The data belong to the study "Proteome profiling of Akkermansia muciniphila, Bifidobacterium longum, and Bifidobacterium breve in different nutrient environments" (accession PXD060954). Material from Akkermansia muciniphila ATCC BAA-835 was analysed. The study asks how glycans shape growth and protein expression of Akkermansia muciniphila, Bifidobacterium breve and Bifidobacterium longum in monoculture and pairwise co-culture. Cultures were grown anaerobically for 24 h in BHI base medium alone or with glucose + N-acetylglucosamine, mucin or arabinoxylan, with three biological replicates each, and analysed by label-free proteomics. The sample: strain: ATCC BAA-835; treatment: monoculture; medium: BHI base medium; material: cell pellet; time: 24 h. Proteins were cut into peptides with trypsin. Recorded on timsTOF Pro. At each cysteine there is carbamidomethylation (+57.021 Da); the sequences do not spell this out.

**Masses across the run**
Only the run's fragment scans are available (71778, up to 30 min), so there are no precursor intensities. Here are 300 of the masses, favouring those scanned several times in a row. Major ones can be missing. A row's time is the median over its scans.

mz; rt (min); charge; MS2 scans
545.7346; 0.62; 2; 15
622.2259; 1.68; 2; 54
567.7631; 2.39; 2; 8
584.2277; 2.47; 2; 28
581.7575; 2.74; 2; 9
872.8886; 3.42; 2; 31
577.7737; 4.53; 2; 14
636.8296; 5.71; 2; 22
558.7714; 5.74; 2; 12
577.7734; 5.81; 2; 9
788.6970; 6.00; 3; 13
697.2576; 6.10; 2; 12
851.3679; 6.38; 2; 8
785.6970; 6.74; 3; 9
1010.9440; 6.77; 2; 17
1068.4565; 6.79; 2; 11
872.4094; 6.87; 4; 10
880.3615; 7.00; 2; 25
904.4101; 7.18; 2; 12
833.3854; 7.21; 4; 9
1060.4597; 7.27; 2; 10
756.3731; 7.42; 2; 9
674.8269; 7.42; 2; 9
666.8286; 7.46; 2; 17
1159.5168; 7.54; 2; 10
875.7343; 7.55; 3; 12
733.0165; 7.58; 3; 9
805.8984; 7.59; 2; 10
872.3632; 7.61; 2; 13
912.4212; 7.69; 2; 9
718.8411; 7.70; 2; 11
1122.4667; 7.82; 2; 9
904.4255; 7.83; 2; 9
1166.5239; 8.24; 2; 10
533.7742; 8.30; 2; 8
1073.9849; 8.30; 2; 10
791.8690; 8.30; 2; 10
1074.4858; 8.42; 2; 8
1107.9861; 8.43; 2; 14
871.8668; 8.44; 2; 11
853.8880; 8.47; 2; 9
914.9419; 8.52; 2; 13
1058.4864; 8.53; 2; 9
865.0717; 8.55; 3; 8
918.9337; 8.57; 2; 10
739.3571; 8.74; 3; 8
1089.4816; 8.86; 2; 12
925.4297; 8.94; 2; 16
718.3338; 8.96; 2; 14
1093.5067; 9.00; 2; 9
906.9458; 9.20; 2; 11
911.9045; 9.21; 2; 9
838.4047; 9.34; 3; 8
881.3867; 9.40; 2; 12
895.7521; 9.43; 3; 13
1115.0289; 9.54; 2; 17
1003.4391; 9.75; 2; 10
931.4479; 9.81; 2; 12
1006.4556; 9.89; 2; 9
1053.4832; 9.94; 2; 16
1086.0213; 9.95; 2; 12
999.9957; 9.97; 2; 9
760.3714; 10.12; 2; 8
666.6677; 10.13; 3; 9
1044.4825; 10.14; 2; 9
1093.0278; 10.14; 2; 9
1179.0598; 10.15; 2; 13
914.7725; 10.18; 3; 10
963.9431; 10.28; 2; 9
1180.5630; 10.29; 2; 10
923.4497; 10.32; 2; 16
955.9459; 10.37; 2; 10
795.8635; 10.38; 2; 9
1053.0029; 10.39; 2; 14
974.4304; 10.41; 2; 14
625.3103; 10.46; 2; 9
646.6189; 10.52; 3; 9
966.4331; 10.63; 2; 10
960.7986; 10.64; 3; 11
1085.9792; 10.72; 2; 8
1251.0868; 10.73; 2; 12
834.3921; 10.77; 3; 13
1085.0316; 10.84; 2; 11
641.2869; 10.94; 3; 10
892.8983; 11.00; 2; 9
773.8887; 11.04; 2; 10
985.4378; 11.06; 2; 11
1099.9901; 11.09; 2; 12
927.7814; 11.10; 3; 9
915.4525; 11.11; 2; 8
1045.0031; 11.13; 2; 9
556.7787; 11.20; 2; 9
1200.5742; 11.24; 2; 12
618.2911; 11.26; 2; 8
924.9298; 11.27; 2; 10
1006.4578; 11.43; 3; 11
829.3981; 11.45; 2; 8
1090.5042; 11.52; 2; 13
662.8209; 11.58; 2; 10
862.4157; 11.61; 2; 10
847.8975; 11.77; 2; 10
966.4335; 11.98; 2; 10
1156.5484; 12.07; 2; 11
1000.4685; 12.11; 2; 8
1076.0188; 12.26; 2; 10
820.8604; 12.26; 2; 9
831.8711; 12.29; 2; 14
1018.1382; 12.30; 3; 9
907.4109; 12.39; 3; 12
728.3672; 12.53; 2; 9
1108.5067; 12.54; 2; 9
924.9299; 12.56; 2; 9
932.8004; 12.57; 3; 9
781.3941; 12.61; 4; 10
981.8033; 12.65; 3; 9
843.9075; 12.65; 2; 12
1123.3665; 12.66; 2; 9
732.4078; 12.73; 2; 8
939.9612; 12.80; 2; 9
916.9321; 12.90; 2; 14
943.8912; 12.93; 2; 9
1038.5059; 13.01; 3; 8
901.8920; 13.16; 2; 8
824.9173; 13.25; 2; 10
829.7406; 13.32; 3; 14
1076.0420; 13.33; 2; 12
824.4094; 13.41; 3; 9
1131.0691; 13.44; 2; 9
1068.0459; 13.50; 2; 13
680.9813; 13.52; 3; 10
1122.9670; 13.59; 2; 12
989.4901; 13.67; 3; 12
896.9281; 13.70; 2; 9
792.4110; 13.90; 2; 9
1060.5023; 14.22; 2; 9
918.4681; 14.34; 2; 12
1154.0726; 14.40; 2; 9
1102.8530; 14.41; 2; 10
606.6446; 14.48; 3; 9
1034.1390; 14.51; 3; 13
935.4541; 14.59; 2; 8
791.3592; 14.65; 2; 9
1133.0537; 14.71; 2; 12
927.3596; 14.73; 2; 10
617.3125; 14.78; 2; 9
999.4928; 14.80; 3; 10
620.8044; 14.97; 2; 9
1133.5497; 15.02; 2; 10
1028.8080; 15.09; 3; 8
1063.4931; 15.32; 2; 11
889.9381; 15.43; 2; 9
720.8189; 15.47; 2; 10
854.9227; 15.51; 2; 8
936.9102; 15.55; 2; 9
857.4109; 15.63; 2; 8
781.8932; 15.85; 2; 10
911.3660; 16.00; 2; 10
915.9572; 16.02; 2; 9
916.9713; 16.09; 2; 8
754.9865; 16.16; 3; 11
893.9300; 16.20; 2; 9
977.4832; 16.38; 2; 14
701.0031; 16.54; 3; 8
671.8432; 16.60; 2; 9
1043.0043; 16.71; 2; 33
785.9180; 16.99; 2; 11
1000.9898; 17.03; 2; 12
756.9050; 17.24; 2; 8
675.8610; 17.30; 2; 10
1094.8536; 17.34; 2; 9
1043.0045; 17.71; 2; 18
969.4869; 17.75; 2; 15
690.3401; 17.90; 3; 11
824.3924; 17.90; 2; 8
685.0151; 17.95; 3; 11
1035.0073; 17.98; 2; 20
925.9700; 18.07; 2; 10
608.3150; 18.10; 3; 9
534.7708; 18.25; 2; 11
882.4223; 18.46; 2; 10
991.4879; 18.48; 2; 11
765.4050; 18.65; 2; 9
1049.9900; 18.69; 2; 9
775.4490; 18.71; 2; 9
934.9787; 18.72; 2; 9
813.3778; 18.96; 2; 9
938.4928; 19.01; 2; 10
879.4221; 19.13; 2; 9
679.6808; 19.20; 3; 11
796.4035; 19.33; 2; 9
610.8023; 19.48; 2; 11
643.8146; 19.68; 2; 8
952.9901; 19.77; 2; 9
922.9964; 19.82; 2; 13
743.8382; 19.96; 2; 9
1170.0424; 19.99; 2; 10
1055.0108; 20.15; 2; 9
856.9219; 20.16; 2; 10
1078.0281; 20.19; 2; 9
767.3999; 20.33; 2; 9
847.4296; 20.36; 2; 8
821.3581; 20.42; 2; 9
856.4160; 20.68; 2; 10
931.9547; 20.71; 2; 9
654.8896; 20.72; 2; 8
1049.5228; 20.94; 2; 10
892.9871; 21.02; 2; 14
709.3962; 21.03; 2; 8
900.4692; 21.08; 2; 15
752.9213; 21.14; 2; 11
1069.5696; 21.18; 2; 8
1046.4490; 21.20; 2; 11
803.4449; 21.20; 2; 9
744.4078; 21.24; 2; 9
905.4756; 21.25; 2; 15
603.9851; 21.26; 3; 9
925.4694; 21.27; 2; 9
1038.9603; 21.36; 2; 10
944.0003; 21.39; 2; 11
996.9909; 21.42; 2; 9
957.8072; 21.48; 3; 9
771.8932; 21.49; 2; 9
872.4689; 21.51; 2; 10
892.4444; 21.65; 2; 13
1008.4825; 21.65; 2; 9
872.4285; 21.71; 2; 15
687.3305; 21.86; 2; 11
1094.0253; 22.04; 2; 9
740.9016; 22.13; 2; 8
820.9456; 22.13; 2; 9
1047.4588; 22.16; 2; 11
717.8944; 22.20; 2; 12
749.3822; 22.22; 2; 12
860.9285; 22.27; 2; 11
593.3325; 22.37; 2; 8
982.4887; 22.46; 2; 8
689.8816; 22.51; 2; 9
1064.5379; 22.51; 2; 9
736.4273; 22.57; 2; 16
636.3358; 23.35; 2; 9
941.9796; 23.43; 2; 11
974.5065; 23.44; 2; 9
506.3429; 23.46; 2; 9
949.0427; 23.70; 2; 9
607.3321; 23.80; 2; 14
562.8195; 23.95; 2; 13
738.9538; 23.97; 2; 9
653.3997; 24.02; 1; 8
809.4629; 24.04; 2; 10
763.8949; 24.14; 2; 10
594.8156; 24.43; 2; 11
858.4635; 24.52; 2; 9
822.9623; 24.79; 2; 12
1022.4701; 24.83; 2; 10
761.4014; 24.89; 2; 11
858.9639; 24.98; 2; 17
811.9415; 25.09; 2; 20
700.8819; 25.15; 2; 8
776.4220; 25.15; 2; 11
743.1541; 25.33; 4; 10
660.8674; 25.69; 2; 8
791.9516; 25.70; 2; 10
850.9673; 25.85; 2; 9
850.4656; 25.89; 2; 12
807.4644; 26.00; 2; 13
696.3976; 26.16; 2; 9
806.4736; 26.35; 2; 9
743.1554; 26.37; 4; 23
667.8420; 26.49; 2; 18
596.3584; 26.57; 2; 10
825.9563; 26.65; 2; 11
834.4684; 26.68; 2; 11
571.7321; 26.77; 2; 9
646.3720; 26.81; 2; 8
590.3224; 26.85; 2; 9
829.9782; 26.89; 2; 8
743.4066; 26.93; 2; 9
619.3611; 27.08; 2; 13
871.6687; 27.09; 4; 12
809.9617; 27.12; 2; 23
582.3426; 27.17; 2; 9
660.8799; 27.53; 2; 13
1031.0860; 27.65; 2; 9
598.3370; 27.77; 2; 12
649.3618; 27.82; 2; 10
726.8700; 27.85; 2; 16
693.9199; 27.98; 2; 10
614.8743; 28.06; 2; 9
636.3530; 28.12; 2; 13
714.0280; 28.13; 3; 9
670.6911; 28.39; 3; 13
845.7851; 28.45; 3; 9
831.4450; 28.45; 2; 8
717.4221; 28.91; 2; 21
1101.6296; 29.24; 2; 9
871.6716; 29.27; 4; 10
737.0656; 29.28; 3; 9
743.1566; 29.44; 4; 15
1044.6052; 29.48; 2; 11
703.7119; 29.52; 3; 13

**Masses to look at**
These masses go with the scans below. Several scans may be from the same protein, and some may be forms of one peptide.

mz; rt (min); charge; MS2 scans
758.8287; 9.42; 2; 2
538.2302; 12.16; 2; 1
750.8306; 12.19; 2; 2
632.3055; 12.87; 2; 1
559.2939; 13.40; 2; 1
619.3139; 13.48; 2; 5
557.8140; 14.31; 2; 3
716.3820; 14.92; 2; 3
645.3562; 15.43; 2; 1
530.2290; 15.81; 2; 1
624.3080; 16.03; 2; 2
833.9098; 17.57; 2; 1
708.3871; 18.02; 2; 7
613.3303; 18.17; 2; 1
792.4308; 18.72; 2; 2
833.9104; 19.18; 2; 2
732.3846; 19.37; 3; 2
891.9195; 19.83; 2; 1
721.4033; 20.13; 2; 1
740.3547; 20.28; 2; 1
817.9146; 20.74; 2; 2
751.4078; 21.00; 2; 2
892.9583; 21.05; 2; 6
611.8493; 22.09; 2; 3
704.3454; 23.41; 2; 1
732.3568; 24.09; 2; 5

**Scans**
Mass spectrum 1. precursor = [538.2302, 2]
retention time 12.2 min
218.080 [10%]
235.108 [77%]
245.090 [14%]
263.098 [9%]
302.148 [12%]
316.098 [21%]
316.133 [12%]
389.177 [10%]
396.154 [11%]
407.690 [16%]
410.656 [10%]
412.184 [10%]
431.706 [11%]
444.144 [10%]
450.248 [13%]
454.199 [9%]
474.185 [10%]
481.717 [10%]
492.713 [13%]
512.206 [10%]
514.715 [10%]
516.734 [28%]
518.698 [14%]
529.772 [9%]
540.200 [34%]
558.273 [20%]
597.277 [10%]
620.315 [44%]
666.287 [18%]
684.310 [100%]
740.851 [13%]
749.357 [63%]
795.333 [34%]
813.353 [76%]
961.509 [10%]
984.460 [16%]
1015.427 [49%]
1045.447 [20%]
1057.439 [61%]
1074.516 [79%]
Candidate sequences:
1. DFESM[Oxidation]QFR, 99%
Source protein: Prepilin-type N-terminal cleavage/methylation domain-containing protein (Amuc_1525, B2ULF9)
Fragment assignments:
mz,ion
235.108,a2
245.090,b2-H2O
263.098,b2
450.248,y3
597.277,y4
620.315,y5-CH4SO
684.310,y5
749.357,y6-CH4SO
795.333,y6-H2O
813.353,y6

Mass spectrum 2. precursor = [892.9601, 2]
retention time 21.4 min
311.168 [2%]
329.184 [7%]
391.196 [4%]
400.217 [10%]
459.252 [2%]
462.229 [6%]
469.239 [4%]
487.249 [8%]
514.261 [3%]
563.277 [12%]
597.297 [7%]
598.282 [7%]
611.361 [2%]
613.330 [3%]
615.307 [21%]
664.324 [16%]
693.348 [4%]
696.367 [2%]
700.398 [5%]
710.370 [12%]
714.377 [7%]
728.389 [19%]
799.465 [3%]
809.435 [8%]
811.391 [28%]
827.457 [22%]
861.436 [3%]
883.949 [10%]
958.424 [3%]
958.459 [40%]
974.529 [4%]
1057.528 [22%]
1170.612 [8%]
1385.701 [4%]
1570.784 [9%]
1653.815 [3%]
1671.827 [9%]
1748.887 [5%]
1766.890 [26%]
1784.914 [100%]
Candidate sequences:
1. ITNASQLVFFTTATDR, 99%
Source protein: Prepilin-type N-terminal cleavage/methylation domain-containing protein (Amuc_1525, B2ULF9)
Fragment assignments:
mz,ion
311.168,b3-H2O
329.184,b3
391.196,y3
400.217,b4
459.252,a5
462.229,y4
469.239,b5-H2O
487.249,b5
563.277,y5
597.297,b6-H2O
598.282,b6-NH3
615.307,b6
664.324,y6
693.348,y12 2+
700.398,a7
728.389,b7
799.465,a8
811.391,y7
827.457,b8
883.949,precursor-H2O 2+
958.459,y8
974.529,b9
1057.528,y9
1170.612,y10
1385.701,y12
1570.784,y14
1653.815,y15-H2O
1671.827,y15
1784.914,precursor

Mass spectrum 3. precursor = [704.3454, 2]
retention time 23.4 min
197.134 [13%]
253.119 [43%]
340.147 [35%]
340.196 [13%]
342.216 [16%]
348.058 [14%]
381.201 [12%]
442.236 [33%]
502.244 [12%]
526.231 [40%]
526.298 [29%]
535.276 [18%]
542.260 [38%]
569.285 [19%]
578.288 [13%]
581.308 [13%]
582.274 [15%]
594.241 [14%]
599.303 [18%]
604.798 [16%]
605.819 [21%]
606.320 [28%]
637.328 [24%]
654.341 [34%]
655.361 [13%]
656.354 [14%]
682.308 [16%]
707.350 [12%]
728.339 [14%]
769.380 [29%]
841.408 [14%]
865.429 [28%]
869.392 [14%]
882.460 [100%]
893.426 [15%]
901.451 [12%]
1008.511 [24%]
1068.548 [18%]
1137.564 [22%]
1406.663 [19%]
Candidate sequences:
1. NLLGQQDLWSAY, 85%
Source protein: Prepilin-type N-terminal cleavage/methylation domain-containing protein (Amuc_1525, B2ULF9)
Fragment assignments:
mz,ion
253.119,y2
340.147,y3
526.231,y4
526.298,b5
637.328,b6-NH3
769.380,b7
865.429,b8-NH3
882.460,b8
1068.548,b9
1137.564,b10-H2O

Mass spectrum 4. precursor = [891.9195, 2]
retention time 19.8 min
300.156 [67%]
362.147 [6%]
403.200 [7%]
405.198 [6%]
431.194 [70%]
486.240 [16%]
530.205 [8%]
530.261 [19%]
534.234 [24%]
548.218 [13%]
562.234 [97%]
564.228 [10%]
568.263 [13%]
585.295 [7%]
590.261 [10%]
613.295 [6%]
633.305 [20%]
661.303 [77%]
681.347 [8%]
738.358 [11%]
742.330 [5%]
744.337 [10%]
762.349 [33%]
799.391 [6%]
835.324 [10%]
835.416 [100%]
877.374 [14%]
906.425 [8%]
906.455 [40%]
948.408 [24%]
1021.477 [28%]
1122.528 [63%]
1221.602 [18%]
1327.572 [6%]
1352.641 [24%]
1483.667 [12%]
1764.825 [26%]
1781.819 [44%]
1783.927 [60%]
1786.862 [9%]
Candidate sequences:
1. ADIMMVTDAPGLYEEK, 99%
Source protein: Type-4 uracil-DNA glycosylase (Amuc_0551, B2UP19)
Fragment assignments:
mz,ion
300.156,b3
403.200,a4
405.198,y3
431.194,b4
562.234,b5
568.263,y4
633.305,a6
661.303,b6
681.347,y5
738.358,y6
742.330,y13 2+
744.337,b7-H2O
762.349,b7
835.416,y7
877.374,b8
906.455,y8
948.408,b9
1021.477,y9
1122.528,y10
1221.602,y11
1352.641,y12
1483.667,y13

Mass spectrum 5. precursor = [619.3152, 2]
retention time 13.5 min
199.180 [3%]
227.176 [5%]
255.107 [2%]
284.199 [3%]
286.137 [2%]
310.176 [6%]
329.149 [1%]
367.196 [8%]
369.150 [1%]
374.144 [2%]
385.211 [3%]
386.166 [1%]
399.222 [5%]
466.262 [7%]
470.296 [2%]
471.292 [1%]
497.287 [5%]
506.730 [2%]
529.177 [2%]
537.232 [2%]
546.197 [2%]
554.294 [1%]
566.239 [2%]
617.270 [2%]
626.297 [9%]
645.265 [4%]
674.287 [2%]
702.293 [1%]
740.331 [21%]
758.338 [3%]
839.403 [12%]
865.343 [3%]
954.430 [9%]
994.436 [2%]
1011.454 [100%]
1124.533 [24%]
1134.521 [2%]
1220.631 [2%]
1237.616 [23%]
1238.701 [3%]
Candidate sequences:
1. IIGDVNCVGYK, 99%
Source protein: Prepilin-type N-terminal cleavage/methylation domain-containing protein (Amuc_1525, B2ULF9)
Fragment assignments:
mz,ion
199.180,a2
227.176,b2
284.199,b3
286.137,internal IGD
310.176,y2
367.196,y3
386.166,internal GDVN
399.222,b4
466.262,y4
626.297,y5
740.331,y6
839.403,y7
954.430,y8
994.436,y9-NH3
1011.454,y9
1124.533,y10
1237.616,precursor

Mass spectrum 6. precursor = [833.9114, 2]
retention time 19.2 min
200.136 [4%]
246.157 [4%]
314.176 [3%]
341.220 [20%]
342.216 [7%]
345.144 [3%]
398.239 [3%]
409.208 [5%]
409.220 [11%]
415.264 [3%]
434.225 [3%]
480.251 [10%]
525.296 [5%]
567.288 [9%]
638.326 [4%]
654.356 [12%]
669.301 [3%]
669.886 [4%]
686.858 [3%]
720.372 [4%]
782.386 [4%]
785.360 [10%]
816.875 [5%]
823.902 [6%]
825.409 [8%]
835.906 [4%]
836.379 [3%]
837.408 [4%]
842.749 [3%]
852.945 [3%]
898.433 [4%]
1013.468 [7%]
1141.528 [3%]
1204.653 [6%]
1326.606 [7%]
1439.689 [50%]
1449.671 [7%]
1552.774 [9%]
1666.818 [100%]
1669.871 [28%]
Candidate sequences:
1. NLLGQQDLW[Dioxidation]SAYAR, 90%
Source protein: Prepilin-type N-terminal cleavage/methylation domain-containing protein (Amuc_1525, B2ULF9)
Fragment assignments:
mz,ion
200.136,a2
246.157,y2
341.220,b3
398.239,b4
409.220,y3
480.251,y4
567.288,y5
654.356,b6
785.360,y6
898.433,y7
1013.468,y8
1141.528,y9
1326.606,y11
1439.689,y12
1552.774,y13
1666.818,precursor

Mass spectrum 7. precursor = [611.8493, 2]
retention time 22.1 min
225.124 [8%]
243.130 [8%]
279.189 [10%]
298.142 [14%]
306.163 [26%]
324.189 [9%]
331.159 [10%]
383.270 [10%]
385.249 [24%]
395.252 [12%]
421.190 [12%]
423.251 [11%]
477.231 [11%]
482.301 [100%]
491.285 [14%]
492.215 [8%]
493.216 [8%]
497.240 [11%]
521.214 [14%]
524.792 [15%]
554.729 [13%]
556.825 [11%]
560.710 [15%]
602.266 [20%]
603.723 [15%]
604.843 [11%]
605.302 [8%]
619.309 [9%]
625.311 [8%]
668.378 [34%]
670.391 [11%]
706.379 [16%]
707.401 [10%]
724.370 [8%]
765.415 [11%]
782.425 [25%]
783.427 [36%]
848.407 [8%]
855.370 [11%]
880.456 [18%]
Candidate sequences:
1. ELVVNWPPLR, 99%
Source protein: Type-4 uracil-DNA glycosylase (Amuc_0551, B2UP19)
Fragment assignments:
mz,ion
243.130,b2
324.189,b3-H2O
385.249,y3
423.251,b4-H2O
482.301,y4
497.240,internal VNWP
668.378,y5
782.425,y6

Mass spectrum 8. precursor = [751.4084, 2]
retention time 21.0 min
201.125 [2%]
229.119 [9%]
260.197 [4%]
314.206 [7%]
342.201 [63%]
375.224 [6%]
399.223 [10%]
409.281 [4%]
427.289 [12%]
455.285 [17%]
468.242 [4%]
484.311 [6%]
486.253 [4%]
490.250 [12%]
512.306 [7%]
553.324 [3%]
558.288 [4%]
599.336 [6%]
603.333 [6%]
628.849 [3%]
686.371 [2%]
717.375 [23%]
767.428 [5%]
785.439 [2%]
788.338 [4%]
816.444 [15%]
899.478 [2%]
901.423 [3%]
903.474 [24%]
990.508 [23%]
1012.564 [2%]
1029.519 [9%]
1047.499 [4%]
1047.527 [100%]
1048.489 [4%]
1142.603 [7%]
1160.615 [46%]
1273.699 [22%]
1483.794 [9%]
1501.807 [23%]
Candidate sequences:
1. LDIIGSSVNIDDLK, 99%
Source protein: Prepilin-type N-terminal cleavage/methylation domain-containing protein (Amuc_1525, B2ULF9)
Fragment assignments:
mz,ion
201.125,a2
229.119,b2
260.197,y2
314.206,a3
342.201,b3
375.224,y3
399.223,internal DIIG
427.289,a4
455.285,b4
484.311,a5
490.250,y4
512.306,b5
599.336,b6
603.333,y5
686.371,b7
717.375,y6
767.428,b8-H2O
785.439,b8
816.444,y7
899.478,b9
903.474,y8
990.508,y9
1012.564,b10
1029.519,y10-H2O
1047.527,y10
1142.603,y11-H2O
1160.615,y11
1273.699,y12
1501.807,precursor

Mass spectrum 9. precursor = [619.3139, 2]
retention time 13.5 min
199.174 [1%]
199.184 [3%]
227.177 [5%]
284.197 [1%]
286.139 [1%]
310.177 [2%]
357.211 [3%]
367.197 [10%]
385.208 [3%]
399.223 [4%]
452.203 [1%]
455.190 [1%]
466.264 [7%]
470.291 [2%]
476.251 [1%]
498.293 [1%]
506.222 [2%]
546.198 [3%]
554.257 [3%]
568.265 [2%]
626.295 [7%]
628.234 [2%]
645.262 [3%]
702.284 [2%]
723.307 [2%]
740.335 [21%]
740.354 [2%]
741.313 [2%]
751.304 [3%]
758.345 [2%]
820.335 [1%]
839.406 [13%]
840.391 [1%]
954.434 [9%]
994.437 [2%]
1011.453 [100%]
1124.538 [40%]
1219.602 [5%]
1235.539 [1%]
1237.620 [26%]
Same precursor as scan 5 and at about the same time. The peaks in common include scan 5's y3, y4, y5, y6, y7, y8, y9 and y10.
Candidate sequences:
1. IIGDVNCVGYK, 99%
Source protein: Prepilin-type N-terminal cleavage/methylation domain-containing protein (Amuc_1525, B2ULF9)
Fragment assignments:
mz,ion
227.177,b2
284.197,b3
286.139,internal IGD
310.177,y2
367.197,y3
385.208,internal IGDV
399.223,b4
466.264,y4
498.293,b5
554.257,y10-NH3 2+
626.295,y5
723.307,y6-NH3
740.335,y6
839.406,y7
954.434,y8
994.437,y9-NH3
1011.453,y9
1124.538,y10
1237.620,precursor

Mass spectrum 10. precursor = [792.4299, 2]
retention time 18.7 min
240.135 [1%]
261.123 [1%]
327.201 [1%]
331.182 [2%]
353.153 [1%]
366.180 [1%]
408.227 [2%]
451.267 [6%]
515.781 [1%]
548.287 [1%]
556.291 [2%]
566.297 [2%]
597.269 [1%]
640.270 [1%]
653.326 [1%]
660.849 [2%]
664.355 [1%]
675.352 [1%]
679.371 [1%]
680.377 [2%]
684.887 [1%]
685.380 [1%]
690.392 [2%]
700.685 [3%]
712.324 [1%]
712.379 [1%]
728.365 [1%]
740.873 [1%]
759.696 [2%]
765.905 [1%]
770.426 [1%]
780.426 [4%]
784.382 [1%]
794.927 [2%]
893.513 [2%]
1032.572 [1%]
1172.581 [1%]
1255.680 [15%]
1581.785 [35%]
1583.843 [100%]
Candidate sequences:
1. SAGLPQHLTLDYLR, 99%
Source protein: Type-4 uracil-DNA glycosylase (Amuc_0551, B2UP19)
Fragment assignments:
mz,ion
408.227,b5-H2O
451.267,y3
515.781,y8 2+
548.287,y4-H2O
566.297,y4
679.371,y5
684.887,y11 2+
780.426,y6
893.513,y7
1255.680,y10

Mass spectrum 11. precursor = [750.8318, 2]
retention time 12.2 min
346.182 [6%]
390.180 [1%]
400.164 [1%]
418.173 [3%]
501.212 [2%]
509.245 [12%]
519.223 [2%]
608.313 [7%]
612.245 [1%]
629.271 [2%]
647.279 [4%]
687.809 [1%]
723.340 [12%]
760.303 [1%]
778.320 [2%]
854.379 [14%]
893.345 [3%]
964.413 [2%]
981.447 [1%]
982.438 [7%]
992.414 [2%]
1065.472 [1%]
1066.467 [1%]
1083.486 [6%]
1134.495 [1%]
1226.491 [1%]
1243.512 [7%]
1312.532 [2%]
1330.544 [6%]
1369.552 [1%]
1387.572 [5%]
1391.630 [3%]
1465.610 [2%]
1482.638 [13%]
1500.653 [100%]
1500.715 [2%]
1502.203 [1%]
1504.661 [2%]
Candidate sequences:
1. LGSCTQMDVYGNR, 99%
Source protein: Prepilin-type N-terminal cleavage/methylation domain-containing protein (Amuc_1525, B2ULF9)
Fragment assignments:
mz,ion
346.182,y3
390.180,a4
400.164,b4-H2O
418.173,b4
501.212,b5-H2O
509.245,y4
519.223,b5
608.313,y5
629.271,b6-H2O
647.279,b6
723.340,y6
760.303,b7-H2O
778.320,b7
854.379,y7
893.345,b8
964.413,a9
982.438,y8
992.414,b9
1065.472,y9-H2O
1066.467,y9-NH3
1083.486,y9
1226.491,y10-NH3
1243.512,y10
1312.532,y11-H2O
1330.544,y11
1369.552,y12-H2O
1387.572,y12
1500.653,precursor

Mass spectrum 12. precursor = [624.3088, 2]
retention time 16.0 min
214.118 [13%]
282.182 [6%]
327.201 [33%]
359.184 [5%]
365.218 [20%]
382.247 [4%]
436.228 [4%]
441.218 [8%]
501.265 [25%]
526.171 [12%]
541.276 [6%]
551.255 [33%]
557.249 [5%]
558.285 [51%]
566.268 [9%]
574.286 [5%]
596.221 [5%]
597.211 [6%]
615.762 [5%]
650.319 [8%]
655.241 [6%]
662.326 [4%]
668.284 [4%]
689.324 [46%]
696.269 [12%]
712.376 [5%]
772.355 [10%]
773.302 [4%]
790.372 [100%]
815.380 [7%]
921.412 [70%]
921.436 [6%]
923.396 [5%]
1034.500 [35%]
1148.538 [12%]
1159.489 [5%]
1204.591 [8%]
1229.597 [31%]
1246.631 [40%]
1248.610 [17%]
Candidate sequences:
1. VNLMTMGPEGAK, 99%
Source protein: Prepilin-type N-terminal cleavage/methylation domain-containing protein (Amuc_1525, B2ULF9)
Fragment assignments:
mz,ion
214.118,b2
327.201,b3
441.218,b4-NH3
501.265,y5
541.276,b5-H2O
558.285,y6
689.324,y7
772.355,y8-H2O
790.372,y8
921.412,y9
1034.500,y10
1148.538,y11

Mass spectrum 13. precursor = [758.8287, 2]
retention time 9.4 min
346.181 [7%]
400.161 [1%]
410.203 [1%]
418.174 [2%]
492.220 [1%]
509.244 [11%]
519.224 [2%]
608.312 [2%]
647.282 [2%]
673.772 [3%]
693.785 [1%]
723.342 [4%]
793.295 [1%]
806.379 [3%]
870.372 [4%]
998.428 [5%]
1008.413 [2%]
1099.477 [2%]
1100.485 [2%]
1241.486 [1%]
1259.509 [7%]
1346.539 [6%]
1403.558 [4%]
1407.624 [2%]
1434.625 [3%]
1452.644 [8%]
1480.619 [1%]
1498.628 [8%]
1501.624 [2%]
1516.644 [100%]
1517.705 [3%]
Compared with scan 11, the neutral mass is about 15.99 Da heavier. Recurring here: that scan's b4, b5, b6, y3, y4, y5 and y6. Moved by the same mass: that scan's b9 to 1008.413, y7 to 870.372, y8 to 998.428, y9 to 1099.477, y10 to 1259.509.
Candidate sequences:
1. LGSCTQM[Oxidation]DVYGNR, 99%
Source protein: Prepilin-type N-terminal cleavage/methylation domain-containing protein (Amuc_1525, B2ULF9)
Fragment assignments:
mz,ion
346.181,y3
400.161,b4-H2O
418.174,b4
492.220,y4-NH3
509.244,y4
519.224,b5
608.312,y5
647.282,b6
673.772,y11 2+
723.342,y6
806.379,y7-CH4SO
870.372,y7
998.428,y8
1008.413,b9
1099.477,y9
1100.485,y9 isotope
1241.486,y10-H2O
1259.509,y10
1346.539,y11
1403.558,y12
1516.644,precursor

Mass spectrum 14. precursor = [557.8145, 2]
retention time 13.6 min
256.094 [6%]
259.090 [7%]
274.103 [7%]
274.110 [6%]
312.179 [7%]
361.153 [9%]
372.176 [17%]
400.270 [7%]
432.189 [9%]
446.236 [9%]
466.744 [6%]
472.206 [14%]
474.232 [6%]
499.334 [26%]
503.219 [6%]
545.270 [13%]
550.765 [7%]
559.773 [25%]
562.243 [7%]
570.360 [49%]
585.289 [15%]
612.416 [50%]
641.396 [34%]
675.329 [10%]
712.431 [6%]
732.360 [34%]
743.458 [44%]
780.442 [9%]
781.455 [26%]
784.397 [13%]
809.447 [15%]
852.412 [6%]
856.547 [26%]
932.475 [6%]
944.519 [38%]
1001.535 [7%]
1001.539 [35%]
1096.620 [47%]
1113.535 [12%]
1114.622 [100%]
Candidate sequences:
1. EEIMLVRPK, 99%
Source protein: Type-4 uracil-DNA glycosylase (Amuc_0551, B2UP19)
Fragment assignments:
mz,ion
259.090,b2
372.176,b3
400.270,y3
499.334,y4
503.219,b4
612.416,y5
743.458,y6
856.547,y7
1114.622,precursor

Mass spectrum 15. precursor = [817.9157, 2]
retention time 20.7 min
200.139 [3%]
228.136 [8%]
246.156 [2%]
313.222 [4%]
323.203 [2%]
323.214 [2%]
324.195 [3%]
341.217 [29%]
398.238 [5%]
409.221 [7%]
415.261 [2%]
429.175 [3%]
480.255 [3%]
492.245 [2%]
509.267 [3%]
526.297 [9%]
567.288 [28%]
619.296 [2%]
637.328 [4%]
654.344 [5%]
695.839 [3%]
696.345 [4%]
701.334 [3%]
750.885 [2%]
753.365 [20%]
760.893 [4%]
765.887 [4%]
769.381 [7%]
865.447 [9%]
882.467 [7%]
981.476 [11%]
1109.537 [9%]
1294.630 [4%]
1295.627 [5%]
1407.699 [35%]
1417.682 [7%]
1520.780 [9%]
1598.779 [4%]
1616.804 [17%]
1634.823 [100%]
Compared with scan 6, the neutral mass is about 31.99 Da lighter. Recurring here: scan 6's b3, b4, y2, y3, y4 and y5. Shifted by that mass: scan 6's y6 to 753.365, y8 to 981.476, y9 to 1109.537, y12 to 1407.699, y13 to 1520.780.
Candidate sequences:
1. NLLGQQDLWSAYAR, 99%
Source protein: Prepilin-type N-terminal cleavage/methylation domain-containing protein (Amuc_1525, B2ULF9)
Fragment assignments:
mz,ion
200.139,a2
228.136,b2
246.156,y2
313.222,a3
323.203,b3-H2O
324.195,b3-NH3
341.217,b3
398.238,b4
409.221,y3
480.255,y4
509.267,b5-NH3
526.297,b5
567.288,y5
619.296,y10 2+
637.328,b6-NH3
695.839,y12-NH3 2+
696.345,y12-NH3 2+ isotope
753.365,y6
760.893,y13 2+
769.381,b7
865.447,b8-NH3
882.467,b8
981.476,y8
1109.537,y9
1407.699,y12
1520.780,y13
1634.823,precursor

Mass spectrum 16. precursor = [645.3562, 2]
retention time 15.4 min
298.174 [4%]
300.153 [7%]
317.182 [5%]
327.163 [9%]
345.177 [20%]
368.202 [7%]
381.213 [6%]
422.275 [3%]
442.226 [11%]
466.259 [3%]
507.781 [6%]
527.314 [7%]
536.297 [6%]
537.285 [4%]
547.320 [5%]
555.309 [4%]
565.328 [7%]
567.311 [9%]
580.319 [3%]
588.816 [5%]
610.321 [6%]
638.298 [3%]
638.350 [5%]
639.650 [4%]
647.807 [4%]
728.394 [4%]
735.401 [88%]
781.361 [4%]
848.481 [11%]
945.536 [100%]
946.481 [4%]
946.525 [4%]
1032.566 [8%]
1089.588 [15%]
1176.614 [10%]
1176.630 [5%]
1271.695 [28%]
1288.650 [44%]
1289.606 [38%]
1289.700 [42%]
Candidate sequences:
1. ISGSPLPASVYAK, 99%
Source protein: Type-4 uracil-DNA glycosylase (Amuc_0551, B2UP19)
Fragment assignments:
mz,ion
298.174,internal SPL
317.182,a4
327.163,b4-H2O
345.177,b4
368.202,y7 2+
381.213,y3
442.226,b5
507.781,y10-H2O 2+
527.314,a6
536.297,y11-H2O 2+
555.309,b6
565.328,internal PLPASV
567.311,y5
588.816,y12 2+
638.350,y6
735.401,y7
848.481,y8
945.536,y9
1032.566,y10
1089.588,y11
1176.630,y12
1289.700,precursor

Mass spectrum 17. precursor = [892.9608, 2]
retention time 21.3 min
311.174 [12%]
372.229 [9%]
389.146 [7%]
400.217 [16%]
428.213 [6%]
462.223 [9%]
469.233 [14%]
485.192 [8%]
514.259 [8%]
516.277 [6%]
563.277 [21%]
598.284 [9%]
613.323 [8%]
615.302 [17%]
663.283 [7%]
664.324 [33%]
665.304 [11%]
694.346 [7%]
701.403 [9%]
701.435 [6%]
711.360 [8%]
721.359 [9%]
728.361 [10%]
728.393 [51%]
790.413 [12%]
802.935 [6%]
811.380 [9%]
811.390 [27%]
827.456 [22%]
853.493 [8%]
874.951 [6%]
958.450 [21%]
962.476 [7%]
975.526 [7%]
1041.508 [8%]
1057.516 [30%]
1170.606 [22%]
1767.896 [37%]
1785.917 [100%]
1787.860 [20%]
The same precursor as scan 2 and at about the same time. Recurring here: scan 2's b8, y4, y5, y6, y7, y8, y9 and y10.
Candidate sequences:
1. ITNASQLVFFTTATDR, 99%
Source protein: Prepilin-type N-terminal cleavage/methylation domain-containing protein (Amuc_1525, B2ULF9)
Fragment assignments:
mz,ion
311.174,b3-H2O
400.217,b4
462.223,y4
469.233,b5-H2O
563.277,y5
598.284,b6-NH3
615.302,b6
664.324,y6
711.360,b7-NH3
728.393,b7
811.390,y7
827.456,b8
958.450,y8
1057.516,y9
1170.606,y10

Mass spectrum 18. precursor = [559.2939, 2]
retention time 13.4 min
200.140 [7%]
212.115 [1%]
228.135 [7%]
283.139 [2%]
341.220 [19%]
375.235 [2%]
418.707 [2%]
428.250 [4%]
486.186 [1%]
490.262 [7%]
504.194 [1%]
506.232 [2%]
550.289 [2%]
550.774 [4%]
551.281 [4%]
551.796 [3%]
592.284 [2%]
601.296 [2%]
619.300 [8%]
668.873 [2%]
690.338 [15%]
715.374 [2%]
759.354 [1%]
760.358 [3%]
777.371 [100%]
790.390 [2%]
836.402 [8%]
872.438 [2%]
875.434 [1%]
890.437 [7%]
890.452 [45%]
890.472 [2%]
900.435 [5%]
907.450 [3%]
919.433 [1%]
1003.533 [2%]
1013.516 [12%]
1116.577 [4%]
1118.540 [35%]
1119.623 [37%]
Candidate sequences:
1. NLISAEDTVR, 99%
Source protein: Prepilin-type N-terminal cleavage/methylation domain-containing protein (Amuc_1525, B2ULF9)
Fragment assignments:
mz,ion
200.140,a2
228.135,b2
341.220,b3
375.235,y3
428.250,b4
490.262,y4
550.289,precursor-H2O 2+
550.774,precursor-NH3 2+
551.281,precursor-NH3 2+ isotope
601.296,y5-H2O
619.300,y5
690.338,y6
759.354,y7-H2O
760.358,y7-NH3
777.371,y7
872.438,y8-H2O
890.452,y8
1003.533,y9

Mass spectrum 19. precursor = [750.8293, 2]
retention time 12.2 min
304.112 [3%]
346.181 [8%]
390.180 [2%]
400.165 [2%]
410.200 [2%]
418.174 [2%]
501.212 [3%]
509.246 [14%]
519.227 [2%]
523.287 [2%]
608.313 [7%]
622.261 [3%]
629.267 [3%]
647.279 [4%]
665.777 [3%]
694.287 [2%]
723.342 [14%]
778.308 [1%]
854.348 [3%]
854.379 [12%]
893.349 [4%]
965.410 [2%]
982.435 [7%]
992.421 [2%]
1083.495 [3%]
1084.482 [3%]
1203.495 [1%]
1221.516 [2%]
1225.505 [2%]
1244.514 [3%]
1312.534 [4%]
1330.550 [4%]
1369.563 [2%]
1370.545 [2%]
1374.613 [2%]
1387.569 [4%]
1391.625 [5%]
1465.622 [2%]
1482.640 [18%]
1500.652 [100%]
Same precursor as scan 11 and at about the same time. The peaks in common include scan 11's y4, y5, y6, y7, y8, y9, y11 and y12.
Candidate sequences:
1. LGSCTQMDVYGNR, 99%
Source protein: Prepilin-type N-terminal cleavage/methylation domain-containing protein (Amuc_1525, B2ULF9)
Fragment assignments:
mz,ion
346.181,y3
390.180,a4
400.165,b4-H2O
418.174,b4
501.212,b5-H2O
509.246,y4
519.227,b5
608.313,y5
622.261,y10 2+
629.267,b6-H2O
647.279,b6
665.777,y11 2+
694.287,y12 2+
723.342,y6
854.379,y7
893.349,b8
965.410,y8-NH3
982.435,y8
992.421,b9
1083.495,y9
1225.505,y10-H2O
1312.534,y11-H2O
1330.550,y11
1369.563,y12-H2O
1370.545,y12-NH3
1387.569,y12
1500.652,precursor

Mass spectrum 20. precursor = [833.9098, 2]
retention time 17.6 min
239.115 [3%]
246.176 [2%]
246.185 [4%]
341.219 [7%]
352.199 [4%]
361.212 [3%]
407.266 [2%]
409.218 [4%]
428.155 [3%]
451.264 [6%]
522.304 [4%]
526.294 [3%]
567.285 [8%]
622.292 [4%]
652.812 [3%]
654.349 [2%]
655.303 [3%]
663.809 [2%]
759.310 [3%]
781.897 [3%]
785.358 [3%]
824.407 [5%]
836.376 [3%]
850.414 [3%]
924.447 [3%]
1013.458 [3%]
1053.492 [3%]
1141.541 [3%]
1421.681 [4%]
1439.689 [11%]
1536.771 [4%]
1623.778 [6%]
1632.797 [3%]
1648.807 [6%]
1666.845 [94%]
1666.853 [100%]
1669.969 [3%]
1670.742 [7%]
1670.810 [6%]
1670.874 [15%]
Candidate sequences:
1. NLLGQQDLW[Dioxidation]SAYAR, 40%
Source protein: Prepilin-type N-terminal cleavage/methylation domain-containing protein (Amuc_1525, B2ULF9), if the peptide is right
Fragment assignments:
mz,ion
341.219,b3
409.218,y3
526.294,b5
567.285,y5
654.349,b6
655.303,y11-NH3 2+
663.809,y11 2+
785.358,y6
1013.458,y8
1141.541,y9
1421.681,b12
1439.689,y12

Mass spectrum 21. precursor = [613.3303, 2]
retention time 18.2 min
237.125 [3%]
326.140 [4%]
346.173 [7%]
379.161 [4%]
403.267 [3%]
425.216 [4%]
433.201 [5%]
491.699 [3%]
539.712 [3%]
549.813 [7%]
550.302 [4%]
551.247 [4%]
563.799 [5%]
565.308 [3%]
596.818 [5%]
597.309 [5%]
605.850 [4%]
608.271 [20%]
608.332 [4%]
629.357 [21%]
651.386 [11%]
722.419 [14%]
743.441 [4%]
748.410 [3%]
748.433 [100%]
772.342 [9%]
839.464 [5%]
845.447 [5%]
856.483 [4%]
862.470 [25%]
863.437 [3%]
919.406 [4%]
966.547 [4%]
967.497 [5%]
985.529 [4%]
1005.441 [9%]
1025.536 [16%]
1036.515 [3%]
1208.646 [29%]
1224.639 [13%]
Candidate sequences:
1. VTYNPSYLLR, 99%
Source protein: Type-4 uracil-DNA glycosylase (Amuc_0551, B2UP19)
Fragment assignments:
mz,ion
346.173,b3-H2O
379.161,internal TYN
563.799,y9 2+
651.386,y5
748.433,y6
845.447,y7-NH3
862.470,y7
1025.536,y8

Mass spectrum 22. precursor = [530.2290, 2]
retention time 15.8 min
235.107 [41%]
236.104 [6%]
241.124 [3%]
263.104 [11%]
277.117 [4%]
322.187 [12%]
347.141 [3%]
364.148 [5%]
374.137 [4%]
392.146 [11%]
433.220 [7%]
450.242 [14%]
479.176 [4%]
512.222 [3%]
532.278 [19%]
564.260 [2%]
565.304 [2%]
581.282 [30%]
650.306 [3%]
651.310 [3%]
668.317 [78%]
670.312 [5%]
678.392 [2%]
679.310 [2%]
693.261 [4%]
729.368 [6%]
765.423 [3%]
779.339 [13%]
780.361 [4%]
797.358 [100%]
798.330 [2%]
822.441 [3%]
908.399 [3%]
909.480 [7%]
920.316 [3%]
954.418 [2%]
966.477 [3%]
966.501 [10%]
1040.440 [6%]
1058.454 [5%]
Against scan 1, the neutral mass is about 16.00 Da lighter. Recurring here: that scan's b2 and y3. Moved by the same mass: that scan's y4 to 581.282, y5 to 668.317, y6 to 797.358.
Candidate sequences:
1. DFESMQFR, 99%
Source protein: Prepilin-type N-terminal cleavage/methylation domain-containing protein (Amuc_1525, B2ULF9)
Fragment assignments:
mz,ion
235.107,a2
263.104,b2
277.117,internal FE
322.187,y2
364.148,a3
374.137,b3-H2O
392.146,b3
433.220,y3-NH3
450.242,y3
479.176,b4
564.260,y4-NH3
581.282,y4
650.306,y5-H2O
668.317,y5
779.339,y6-H2O
797.358,y6

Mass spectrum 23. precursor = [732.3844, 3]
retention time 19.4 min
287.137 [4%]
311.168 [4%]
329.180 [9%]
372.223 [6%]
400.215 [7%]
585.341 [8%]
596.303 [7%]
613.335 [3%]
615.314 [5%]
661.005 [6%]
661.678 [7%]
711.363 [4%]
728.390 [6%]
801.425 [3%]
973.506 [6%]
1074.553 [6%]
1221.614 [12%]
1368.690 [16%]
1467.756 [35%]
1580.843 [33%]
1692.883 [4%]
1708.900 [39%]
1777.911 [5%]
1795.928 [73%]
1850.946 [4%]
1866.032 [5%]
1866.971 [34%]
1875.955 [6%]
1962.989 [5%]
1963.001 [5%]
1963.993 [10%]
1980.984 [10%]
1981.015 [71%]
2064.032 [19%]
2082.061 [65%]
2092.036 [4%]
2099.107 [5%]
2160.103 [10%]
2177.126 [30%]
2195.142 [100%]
Relative to scan 17, this peptide measures about 410.22 Da heavier. Recurring here: that scan's b4, b6 and b7. Shifted by that mass: that scan's y5 to 973.506 (y9 here), y6 to 1074.553 (y10 here), y7 to 1221.614 (y11 here), y8 to 1368.690 (y12 here), y9 to 1467.756 (y13 here).
Candidate sequences:
1. ITNASQLVFFTTATDRNPAK, 99%
Source protein: Prepilin-type N-terminal cleavage/methylation domain-containing protein (Amuc_1525, B2ULF9)
Fragment assignments:
mz,ion
287.137,internal TNA
311.168,b3-H2O
329.180,b3
372.223,a4
400.215,b4
585.341,y5
615.314,b6
661.005,y18 3+
711.363,b7-NH3
728.390,b7
801.425,y7
973.506,y9
1074.553,y10
1221.614,y11
1368.690,y12
1467.756,y13
1580.843,y14
1708.900,y15
1777.911,y16-H2O
1795.928,y16
1866.971,y17
1963.001,y18-H2O
1963.993,y18-NH3
1981.015,y18
2064.032,y19-H2O
2082.061,y19
2195.142,precursor

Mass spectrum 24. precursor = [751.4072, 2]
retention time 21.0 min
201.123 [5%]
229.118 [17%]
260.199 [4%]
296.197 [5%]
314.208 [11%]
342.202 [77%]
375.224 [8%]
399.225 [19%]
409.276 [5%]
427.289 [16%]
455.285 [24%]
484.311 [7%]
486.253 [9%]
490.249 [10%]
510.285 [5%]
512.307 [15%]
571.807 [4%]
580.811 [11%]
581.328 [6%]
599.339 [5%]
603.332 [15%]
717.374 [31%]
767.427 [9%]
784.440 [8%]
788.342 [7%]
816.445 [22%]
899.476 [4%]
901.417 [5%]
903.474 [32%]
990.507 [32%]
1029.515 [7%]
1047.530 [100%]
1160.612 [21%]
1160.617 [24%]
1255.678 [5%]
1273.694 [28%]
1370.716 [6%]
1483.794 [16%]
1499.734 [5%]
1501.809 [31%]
Same precursor as scan 8 and at about the same time. Recurring here: that scan's y5, y6, y7, y8, y9, y10, y11 and y12.
Candidate sequences:
1. LDIIGSSVNIDDLK, 99%
Source protein: Prepilin-type N-terminal cleavage/methylation domain-containing protein (Amuc_1525, B2ULF9)
Fragment assignments:
mz,ion
201.123,a2
229.118,b2
260.199,y2
314.208,a3
342.202,b3
375.224,y3
399.225,internal DIIG
427.289,a4
455.285,b4
484.311,a5
490.249,y4
512.307,b5
571.807,y11-H2O 2+
580.811,y11 2+
581.328,b6-H2O
599.339,b6
603.332,y5
717.374,y6
767.427,b8-H2O
816.445,y7
899.476,b9
903.474,y8
990.507,y9
1029.515,y10-H2O
1047.530,y10
1160.617,y11
1255.678,y12-H2O
1273.694,y12
1370.716,y13-H2O
1501.809,precursor

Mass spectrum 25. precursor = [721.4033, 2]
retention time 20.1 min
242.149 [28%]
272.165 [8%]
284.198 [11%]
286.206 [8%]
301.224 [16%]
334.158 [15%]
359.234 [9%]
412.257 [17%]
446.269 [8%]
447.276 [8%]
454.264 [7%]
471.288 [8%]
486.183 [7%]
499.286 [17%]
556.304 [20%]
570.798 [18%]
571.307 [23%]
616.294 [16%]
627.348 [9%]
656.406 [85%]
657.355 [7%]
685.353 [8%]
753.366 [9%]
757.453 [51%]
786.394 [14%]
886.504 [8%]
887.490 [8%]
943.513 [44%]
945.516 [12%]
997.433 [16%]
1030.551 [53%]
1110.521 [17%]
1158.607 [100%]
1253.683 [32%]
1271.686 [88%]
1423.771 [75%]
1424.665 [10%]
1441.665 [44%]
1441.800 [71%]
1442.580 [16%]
Candidate sequences:
1. GILQSGETPLSALR, 99%
Source protein: Type-4 uracil-DNA glycosylase (Amuc_0551, B2UP19)
Fragment assignments:
mz,ion
242.149,internal LQ
284.198,b3
359.234,y3
412.257,b4
446.269,y4
471.288,a5
499.286,b5
556.304,b6
570.798,y11-H2O 2+
627.348,y12-H2O 2+
656.406,y6
657.355,a7
685.353,b7
757.453,y7
786.394,b8
886.504,y8
943.513,y9
1030.551,y10
1158.607,y11
1253.683,y12-H2O
1271.686,y12
1441.800,precursor

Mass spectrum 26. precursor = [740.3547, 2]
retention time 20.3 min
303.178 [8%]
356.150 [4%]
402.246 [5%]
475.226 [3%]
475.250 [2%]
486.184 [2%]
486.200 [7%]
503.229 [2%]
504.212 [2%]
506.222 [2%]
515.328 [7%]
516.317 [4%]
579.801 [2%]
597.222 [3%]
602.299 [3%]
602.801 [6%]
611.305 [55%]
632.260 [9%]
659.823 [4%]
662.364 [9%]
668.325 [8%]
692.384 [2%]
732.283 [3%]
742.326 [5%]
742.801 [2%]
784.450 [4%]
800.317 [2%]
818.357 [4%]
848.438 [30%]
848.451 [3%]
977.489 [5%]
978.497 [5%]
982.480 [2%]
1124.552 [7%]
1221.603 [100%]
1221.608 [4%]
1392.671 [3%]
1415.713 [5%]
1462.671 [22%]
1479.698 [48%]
Candidate sequences:
1. SGNPFEWM[Oxidation]LVQR, 99%
Source protein: Prepilin-type N-terminal cleavage/methylation domain-containing protein (Amuc_1525, B2ULF9)
Fragment assignments:
mz,ion
303.178,y2
356.150,b4
402.246,y3
475.226,a5
486.200,b5-NH3
503.229,b5
515.328,y4
602.299,y9-H2O 2+
602.801,y9-NH3 2+
611.305,y9 2+
632.260,b6
659.823,y10-NH3 2+
662.364,y5
668.325,y10 2+
784.450,y6-CH4SO
818.357,b7
848.438,y6
977.489,y7
978.497,y7 isotope
1124.552,y8
1221.608,y9
1392.671,y11
1479.698,precursor

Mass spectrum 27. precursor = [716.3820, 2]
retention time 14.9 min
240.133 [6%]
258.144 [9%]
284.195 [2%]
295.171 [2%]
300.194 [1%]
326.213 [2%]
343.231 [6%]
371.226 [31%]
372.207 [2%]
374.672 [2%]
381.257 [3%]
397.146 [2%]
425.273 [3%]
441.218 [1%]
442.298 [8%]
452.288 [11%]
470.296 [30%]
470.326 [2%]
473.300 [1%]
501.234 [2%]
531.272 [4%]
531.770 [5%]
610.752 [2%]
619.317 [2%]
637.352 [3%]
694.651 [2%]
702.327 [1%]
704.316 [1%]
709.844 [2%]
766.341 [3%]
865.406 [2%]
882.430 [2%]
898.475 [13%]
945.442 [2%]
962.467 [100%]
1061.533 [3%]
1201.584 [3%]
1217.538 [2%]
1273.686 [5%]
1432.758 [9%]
Candidate sequences:
1. ASVLVPVM[Oxidation]TTGANR, 99%
Source protein: Prepilin-type N-terminal cleavage/methylation domain-containing protein (Amuc_1525, B2ULF9)
Fragment assignments:
mz,ion
240.133,b3-H2O
258.144,b3
343.231,a4
371.226,b4
374.672,y7-H2O 2+
442.298,a5
452.288,b5-H2O
470.296,b5
501.234,y5-NH3
531.272,y10 2+
531.770,y10 2+ isotope
619.317,y6
637.352,y12 2+
766.341,y7
865.406,y8
898.475,y9-CH4SO
945.442,y9-NH3
962.467,y9
1061.533,y10
1273.686,y12

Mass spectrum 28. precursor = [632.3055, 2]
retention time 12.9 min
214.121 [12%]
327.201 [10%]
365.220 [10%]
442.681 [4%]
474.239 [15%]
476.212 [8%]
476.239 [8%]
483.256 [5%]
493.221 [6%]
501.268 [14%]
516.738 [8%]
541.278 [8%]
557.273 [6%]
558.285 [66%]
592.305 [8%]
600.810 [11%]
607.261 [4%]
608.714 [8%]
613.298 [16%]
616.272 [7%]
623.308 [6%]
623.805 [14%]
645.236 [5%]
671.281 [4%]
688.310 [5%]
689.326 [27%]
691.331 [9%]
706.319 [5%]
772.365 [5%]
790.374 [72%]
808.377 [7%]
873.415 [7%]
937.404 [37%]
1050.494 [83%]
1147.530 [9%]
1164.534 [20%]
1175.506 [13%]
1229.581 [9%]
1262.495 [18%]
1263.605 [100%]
Relative to scan 12, the neutral mass is about 15.99 Da heavier. Recurring here: scan 12's b2, b3, y5, y6, y7 and y8. Moved by the same mass: scan 12's y9 to 937.404, y10 to 1050.494, y11 to 1164.534.
Candidate sequences:
1. VNLM[Oxidation]TMGPEGAK, 99%
Source protein: Prepilin-type N-terminal cleavage/methylation domain-containing protein (Amuc_1525, B2ULF9)
Fragment assignments:
mz,ion
214.121,b2
327.201,b3
474.239,b4
476.212,internal NLM[Oxidation]T
483.256,y5-H2O
501.268,y5
516.738,y10-H2O 2+
557.273,b5-H2O
558.285,y6
623.308,precursor-H2O 2+
688.310,b6-H2O
689.326,y7
706.319,b6
772.365,y8-H2O
790.374,y8
873.415,y9-CH4SO
937.404,y9
1050.494,y10
1164.534,y11
1263.605,precursor

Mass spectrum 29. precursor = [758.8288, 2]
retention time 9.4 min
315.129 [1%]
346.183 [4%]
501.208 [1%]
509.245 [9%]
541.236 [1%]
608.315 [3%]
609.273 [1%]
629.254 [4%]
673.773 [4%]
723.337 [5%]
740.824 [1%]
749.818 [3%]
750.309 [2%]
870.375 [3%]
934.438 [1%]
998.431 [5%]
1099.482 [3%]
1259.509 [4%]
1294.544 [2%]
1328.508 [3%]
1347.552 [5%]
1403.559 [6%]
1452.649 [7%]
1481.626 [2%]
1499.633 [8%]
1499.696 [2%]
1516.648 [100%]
Same precursor as scan 13 and at about the same time. Shared peaks include scan 13's y5, y6, y7, y8, y9, y10, y11 2+ and y12.
Candidate sequences:
1. LGSCTQM[Oxidation]DVYGNR, 99%
Source protein: Prepilin-type N-terminal cleavage/methylation domain-containing protein (Amuc_1525, B2ULF9)
Fragment assignments:
mz,ion
346.183,y3
501.208,b5-H2O
509.245,y4
541.236,y9-H2O 2+
608.315,y5
673.773,y11 2+
723.337,y6
749.818,precursor-H2O 2+
750.309,precursor-NH3 2+
870.375,y7
934.438,y8-CH4SO
998.431,y8
1099.482,y9
1259.509,y10
1403.559,y12
1516.648,precursor

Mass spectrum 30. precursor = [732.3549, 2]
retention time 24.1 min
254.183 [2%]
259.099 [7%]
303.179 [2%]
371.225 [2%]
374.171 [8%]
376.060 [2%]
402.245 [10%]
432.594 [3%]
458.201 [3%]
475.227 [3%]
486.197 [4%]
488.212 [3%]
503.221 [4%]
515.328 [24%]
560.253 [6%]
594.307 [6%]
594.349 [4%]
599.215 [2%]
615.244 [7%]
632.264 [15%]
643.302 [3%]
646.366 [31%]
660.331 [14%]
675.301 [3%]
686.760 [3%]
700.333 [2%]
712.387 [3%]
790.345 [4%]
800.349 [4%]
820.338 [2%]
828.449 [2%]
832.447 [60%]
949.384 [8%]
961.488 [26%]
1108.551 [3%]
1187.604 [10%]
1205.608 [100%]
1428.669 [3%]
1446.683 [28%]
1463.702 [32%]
Relative to scan 26, the neutral mass is about 16.00 Da lighter. Shared peaks include that scan's b5, b6, y2, y3 and y4. Shifted by that mass: scan 26's y5 to 646.366, y6 to 832.447, y7 to 961.488, y8 to 1108.551, y9 to 1205.608.
Candidate sequences:
1. SGNPFEWMLVQR, 99%
Source protein: Prepilin-type N-terminal cleavage/methylation domain-containing protein (Amuc_1525, B2ULF9)
Fragment assignments:
mz,ion
259.099,b3
303.179,y2
374.171,internal PFE
402.245,y3
475.227,a5
486.197,b5-NH3
488.212,internal NPFE
503.221,b5
515.328,y4
560.253,internal EWML
594.307,y9-H2O 2+
615.244,b6-NH3
632.264,b6
646.366,y5
660.331,y10 2+
832.447,y6
949.384,b8
961.488,y7
1108.551,y8
1187.604,y9-H2O
1205.608,y9
1463.702,precursor

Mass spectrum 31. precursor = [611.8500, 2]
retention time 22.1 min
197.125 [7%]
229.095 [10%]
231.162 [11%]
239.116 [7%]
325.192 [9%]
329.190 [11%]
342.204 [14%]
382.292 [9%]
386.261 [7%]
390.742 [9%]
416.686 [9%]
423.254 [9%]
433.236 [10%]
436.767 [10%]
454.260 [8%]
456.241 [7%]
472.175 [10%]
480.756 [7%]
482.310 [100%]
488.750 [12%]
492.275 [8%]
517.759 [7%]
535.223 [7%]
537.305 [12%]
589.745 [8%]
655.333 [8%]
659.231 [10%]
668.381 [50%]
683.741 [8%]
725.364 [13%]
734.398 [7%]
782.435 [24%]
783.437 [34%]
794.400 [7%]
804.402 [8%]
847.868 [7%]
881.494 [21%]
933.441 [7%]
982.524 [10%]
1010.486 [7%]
The same precursor as scan 7 and at about the same time. The peaks in common include that scan's y4, y5 and y6.
Candidate sequences:
1. ELVVNWPPLR, 90%
Source protein: Type-4 uracil-DNA glycosylase (Amuc_0551, B2UP19)
Fragment assignments:
mz,ion
342.204,b3
423.254,b4-H2O
482.310,y4
537.305,b5-H2O
668.381,y5
782.435,y6
881.494,y7

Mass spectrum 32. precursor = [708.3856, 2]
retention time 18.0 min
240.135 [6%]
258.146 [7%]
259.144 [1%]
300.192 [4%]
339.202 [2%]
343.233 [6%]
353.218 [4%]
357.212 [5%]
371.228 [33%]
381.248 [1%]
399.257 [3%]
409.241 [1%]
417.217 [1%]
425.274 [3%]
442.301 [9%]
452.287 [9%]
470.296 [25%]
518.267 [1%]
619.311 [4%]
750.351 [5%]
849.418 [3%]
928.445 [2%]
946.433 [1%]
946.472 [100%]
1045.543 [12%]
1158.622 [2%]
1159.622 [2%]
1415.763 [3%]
Relative to scan 27, this peptide measures about 15.99 Da lighter. Shared peaks include scan 27's b3, b4, b5 and y6. Moved by the same mass: that scan's y7 to 750.351, y8 to 849.418, y9 to 946.472, y10 to 1045.543.
Candidate sequences:
1. ASVLVPVMTTGANR, 99%
Source protein: Prepilin-type N-terminal cleavage/methylation domain-containing protein (Amuc_1525, B2ULF9)
Fragment assignments:
mz,ion
240.135,b3-H2O
258.146,b3
300.192,internal SVL
343.233,a4
353.218,b4-H2O
371.228,b4
399.257,internal SVLV
417.217,y4
442.301,a5
452.287,b5-H2O
470.296,b5
518.267,y5
619.311,y6
750.351,y7
849.418,y8
946.472,y9
1045.543,y10
1158.622,y11
1159.622,y11 isotope
1415.763,precursor

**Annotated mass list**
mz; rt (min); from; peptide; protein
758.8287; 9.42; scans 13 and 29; LGSCTQM[Oxidation]DVYGNR; Prepilin-type N-terminal cleavage/methylation domain-containing protein (B2ULF9)
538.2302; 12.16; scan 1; DFESM[Oxidation]QFR; Prepilin-type N-terminal cleavage/methylation domain-containing protein (B2ULF9)
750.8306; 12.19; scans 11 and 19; LGSCTQMDVYGNR; Prepilin-type N-terminal cleavage/methylation domain-containing protein (B2ULF9)
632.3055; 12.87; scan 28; VNLM[Oxidation]TMGPEGAK; Prepilin-type N-terminal cleavage/methylation domain-containing protein (B2ULF9)
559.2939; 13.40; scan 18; NLISAEDTVR; Prepilin-type N-terminal cleavage/methylation domain-containing protein (B2ULF9)
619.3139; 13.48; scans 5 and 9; IIGDVNCVGYK; Prepilin-type N-terminal cleavage/methylation domain-containing protein (B2ULF9)
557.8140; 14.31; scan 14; EEIMLVRPK; Type-4 uracil-DNA glycosylase (B2UP19)
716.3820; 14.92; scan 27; ASVLVPVM[Oxidation]TTGANR; Prepilin-type N-terminal cleavage/methylation domain-containing protein (B2ULF9)
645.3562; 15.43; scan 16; ISGSPLPASVYAK; Type-4 uracil-DNA glycosylase (B2UP19)
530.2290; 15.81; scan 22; DFESMQFR; Prepilin-type N-terminal cleavage/methylation domain-containing protein (B2ULF9)
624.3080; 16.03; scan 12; VNLMTMGPEGAK; Prepilin-type N-terminal cleavage/methylation domain-containing protein (B2ULF9)
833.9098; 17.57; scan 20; NLLGQQDLW[Dioxidation]SAYAR (only a guess); Prepilin-type N-terminal cleavage/methylation domain-containing protein (B2ULF9), if the peptide is right
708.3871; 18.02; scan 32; ASVLVPVMTTGANR; Prepilin-type N-terminal cleavage/methylation domain-containing protein (B2ULF9)
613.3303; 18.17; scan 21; VTYNPSYLLR; Type-4 uracil-DNA glycosylase (B2UP19)
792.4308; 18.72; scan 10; SAGLPQHLTLDYLR; Type-4 uracil-DNA glycosylase (B2UP19)
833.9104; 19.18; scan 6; NLLGQQDLW[Dioxidation]SAYAR; Prepilin-type N-terminal cleavage/methylation domain-containing protein (B2ULF9)
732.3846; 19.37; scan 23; ITNASQLVFFTTATDRNPAK; Prepilin-type N-terminal cleavage/methylation domain-containing protein (B2ULF9)
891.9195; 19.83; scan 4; ADIMMVTDAPGLYEEK; Type-4 uracil-DNA glycosylase (B2UP19)
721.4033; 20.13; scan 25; GILQSGETPLSALR; Type-4 uracil-DNA glycosylase (B2UP19)
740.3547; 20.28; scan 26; SGNPFEWM[Oxidation]LVQR; Prepilin-type N-terminal cleavage/methylation domain-containing protein (B2ULF9)
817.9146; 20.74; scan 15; NLLGQQDLWSAYAR; Prepilin-type N-terminal cleavage/methylation domain-containing protein (B2ULF9)
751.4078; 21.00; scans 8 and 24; LDIIGSSVNIDDLK; Prepilin-type N-terminal cleavage/methylation domain-containing protein (B2ULF9)
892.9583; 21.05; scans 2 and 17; ITNASQLVFFTTATDR; Prepilin-type N-terminal cleavage/methylation domain-containing protein (B2ULF9)
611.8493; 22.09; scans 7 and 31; ELVVNWPPLR; Type-4 uracil-DNA glycosylase (B2UP19)
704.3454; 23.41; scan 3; NLLGQQDLWSAY; Prepilin-type N-terminal cleavage/methylation domain-containing protein (B2ULF9)
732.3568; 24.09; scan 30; SGNPFEWMLVQR; Prepilin-type N-terminal cleavage/methylation domain-containing protein (B2ULF9)

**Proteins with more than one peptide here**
- Scans 1, 2, 3, 5, 6, 8, 9, 11, 12, 13, 15, 17, 18, 19, 22, 23, 24, 26, 27, 28, 29, 30 and 32: 12 peptides of Prepilin-type N-terminal cleavage/methylation domain-containing protein (Amuc_1525, B2ULF9). These scans cover residues 65-84, 112-143, 153-163, 190-213 and 260-300 of its 356 residues. Scan 20 may belong here too.
- Scans 4, 7, 10, 14, 16, 21, 25 and 31: 7 peptides of Type-4 uracil-DNA glycosylase (Amuc_0551, B2UP19). These scans cover residues 2-15, 45-57, 127-136, 154-169, 232-240, 252-265 and 278-287 of its 324 residues.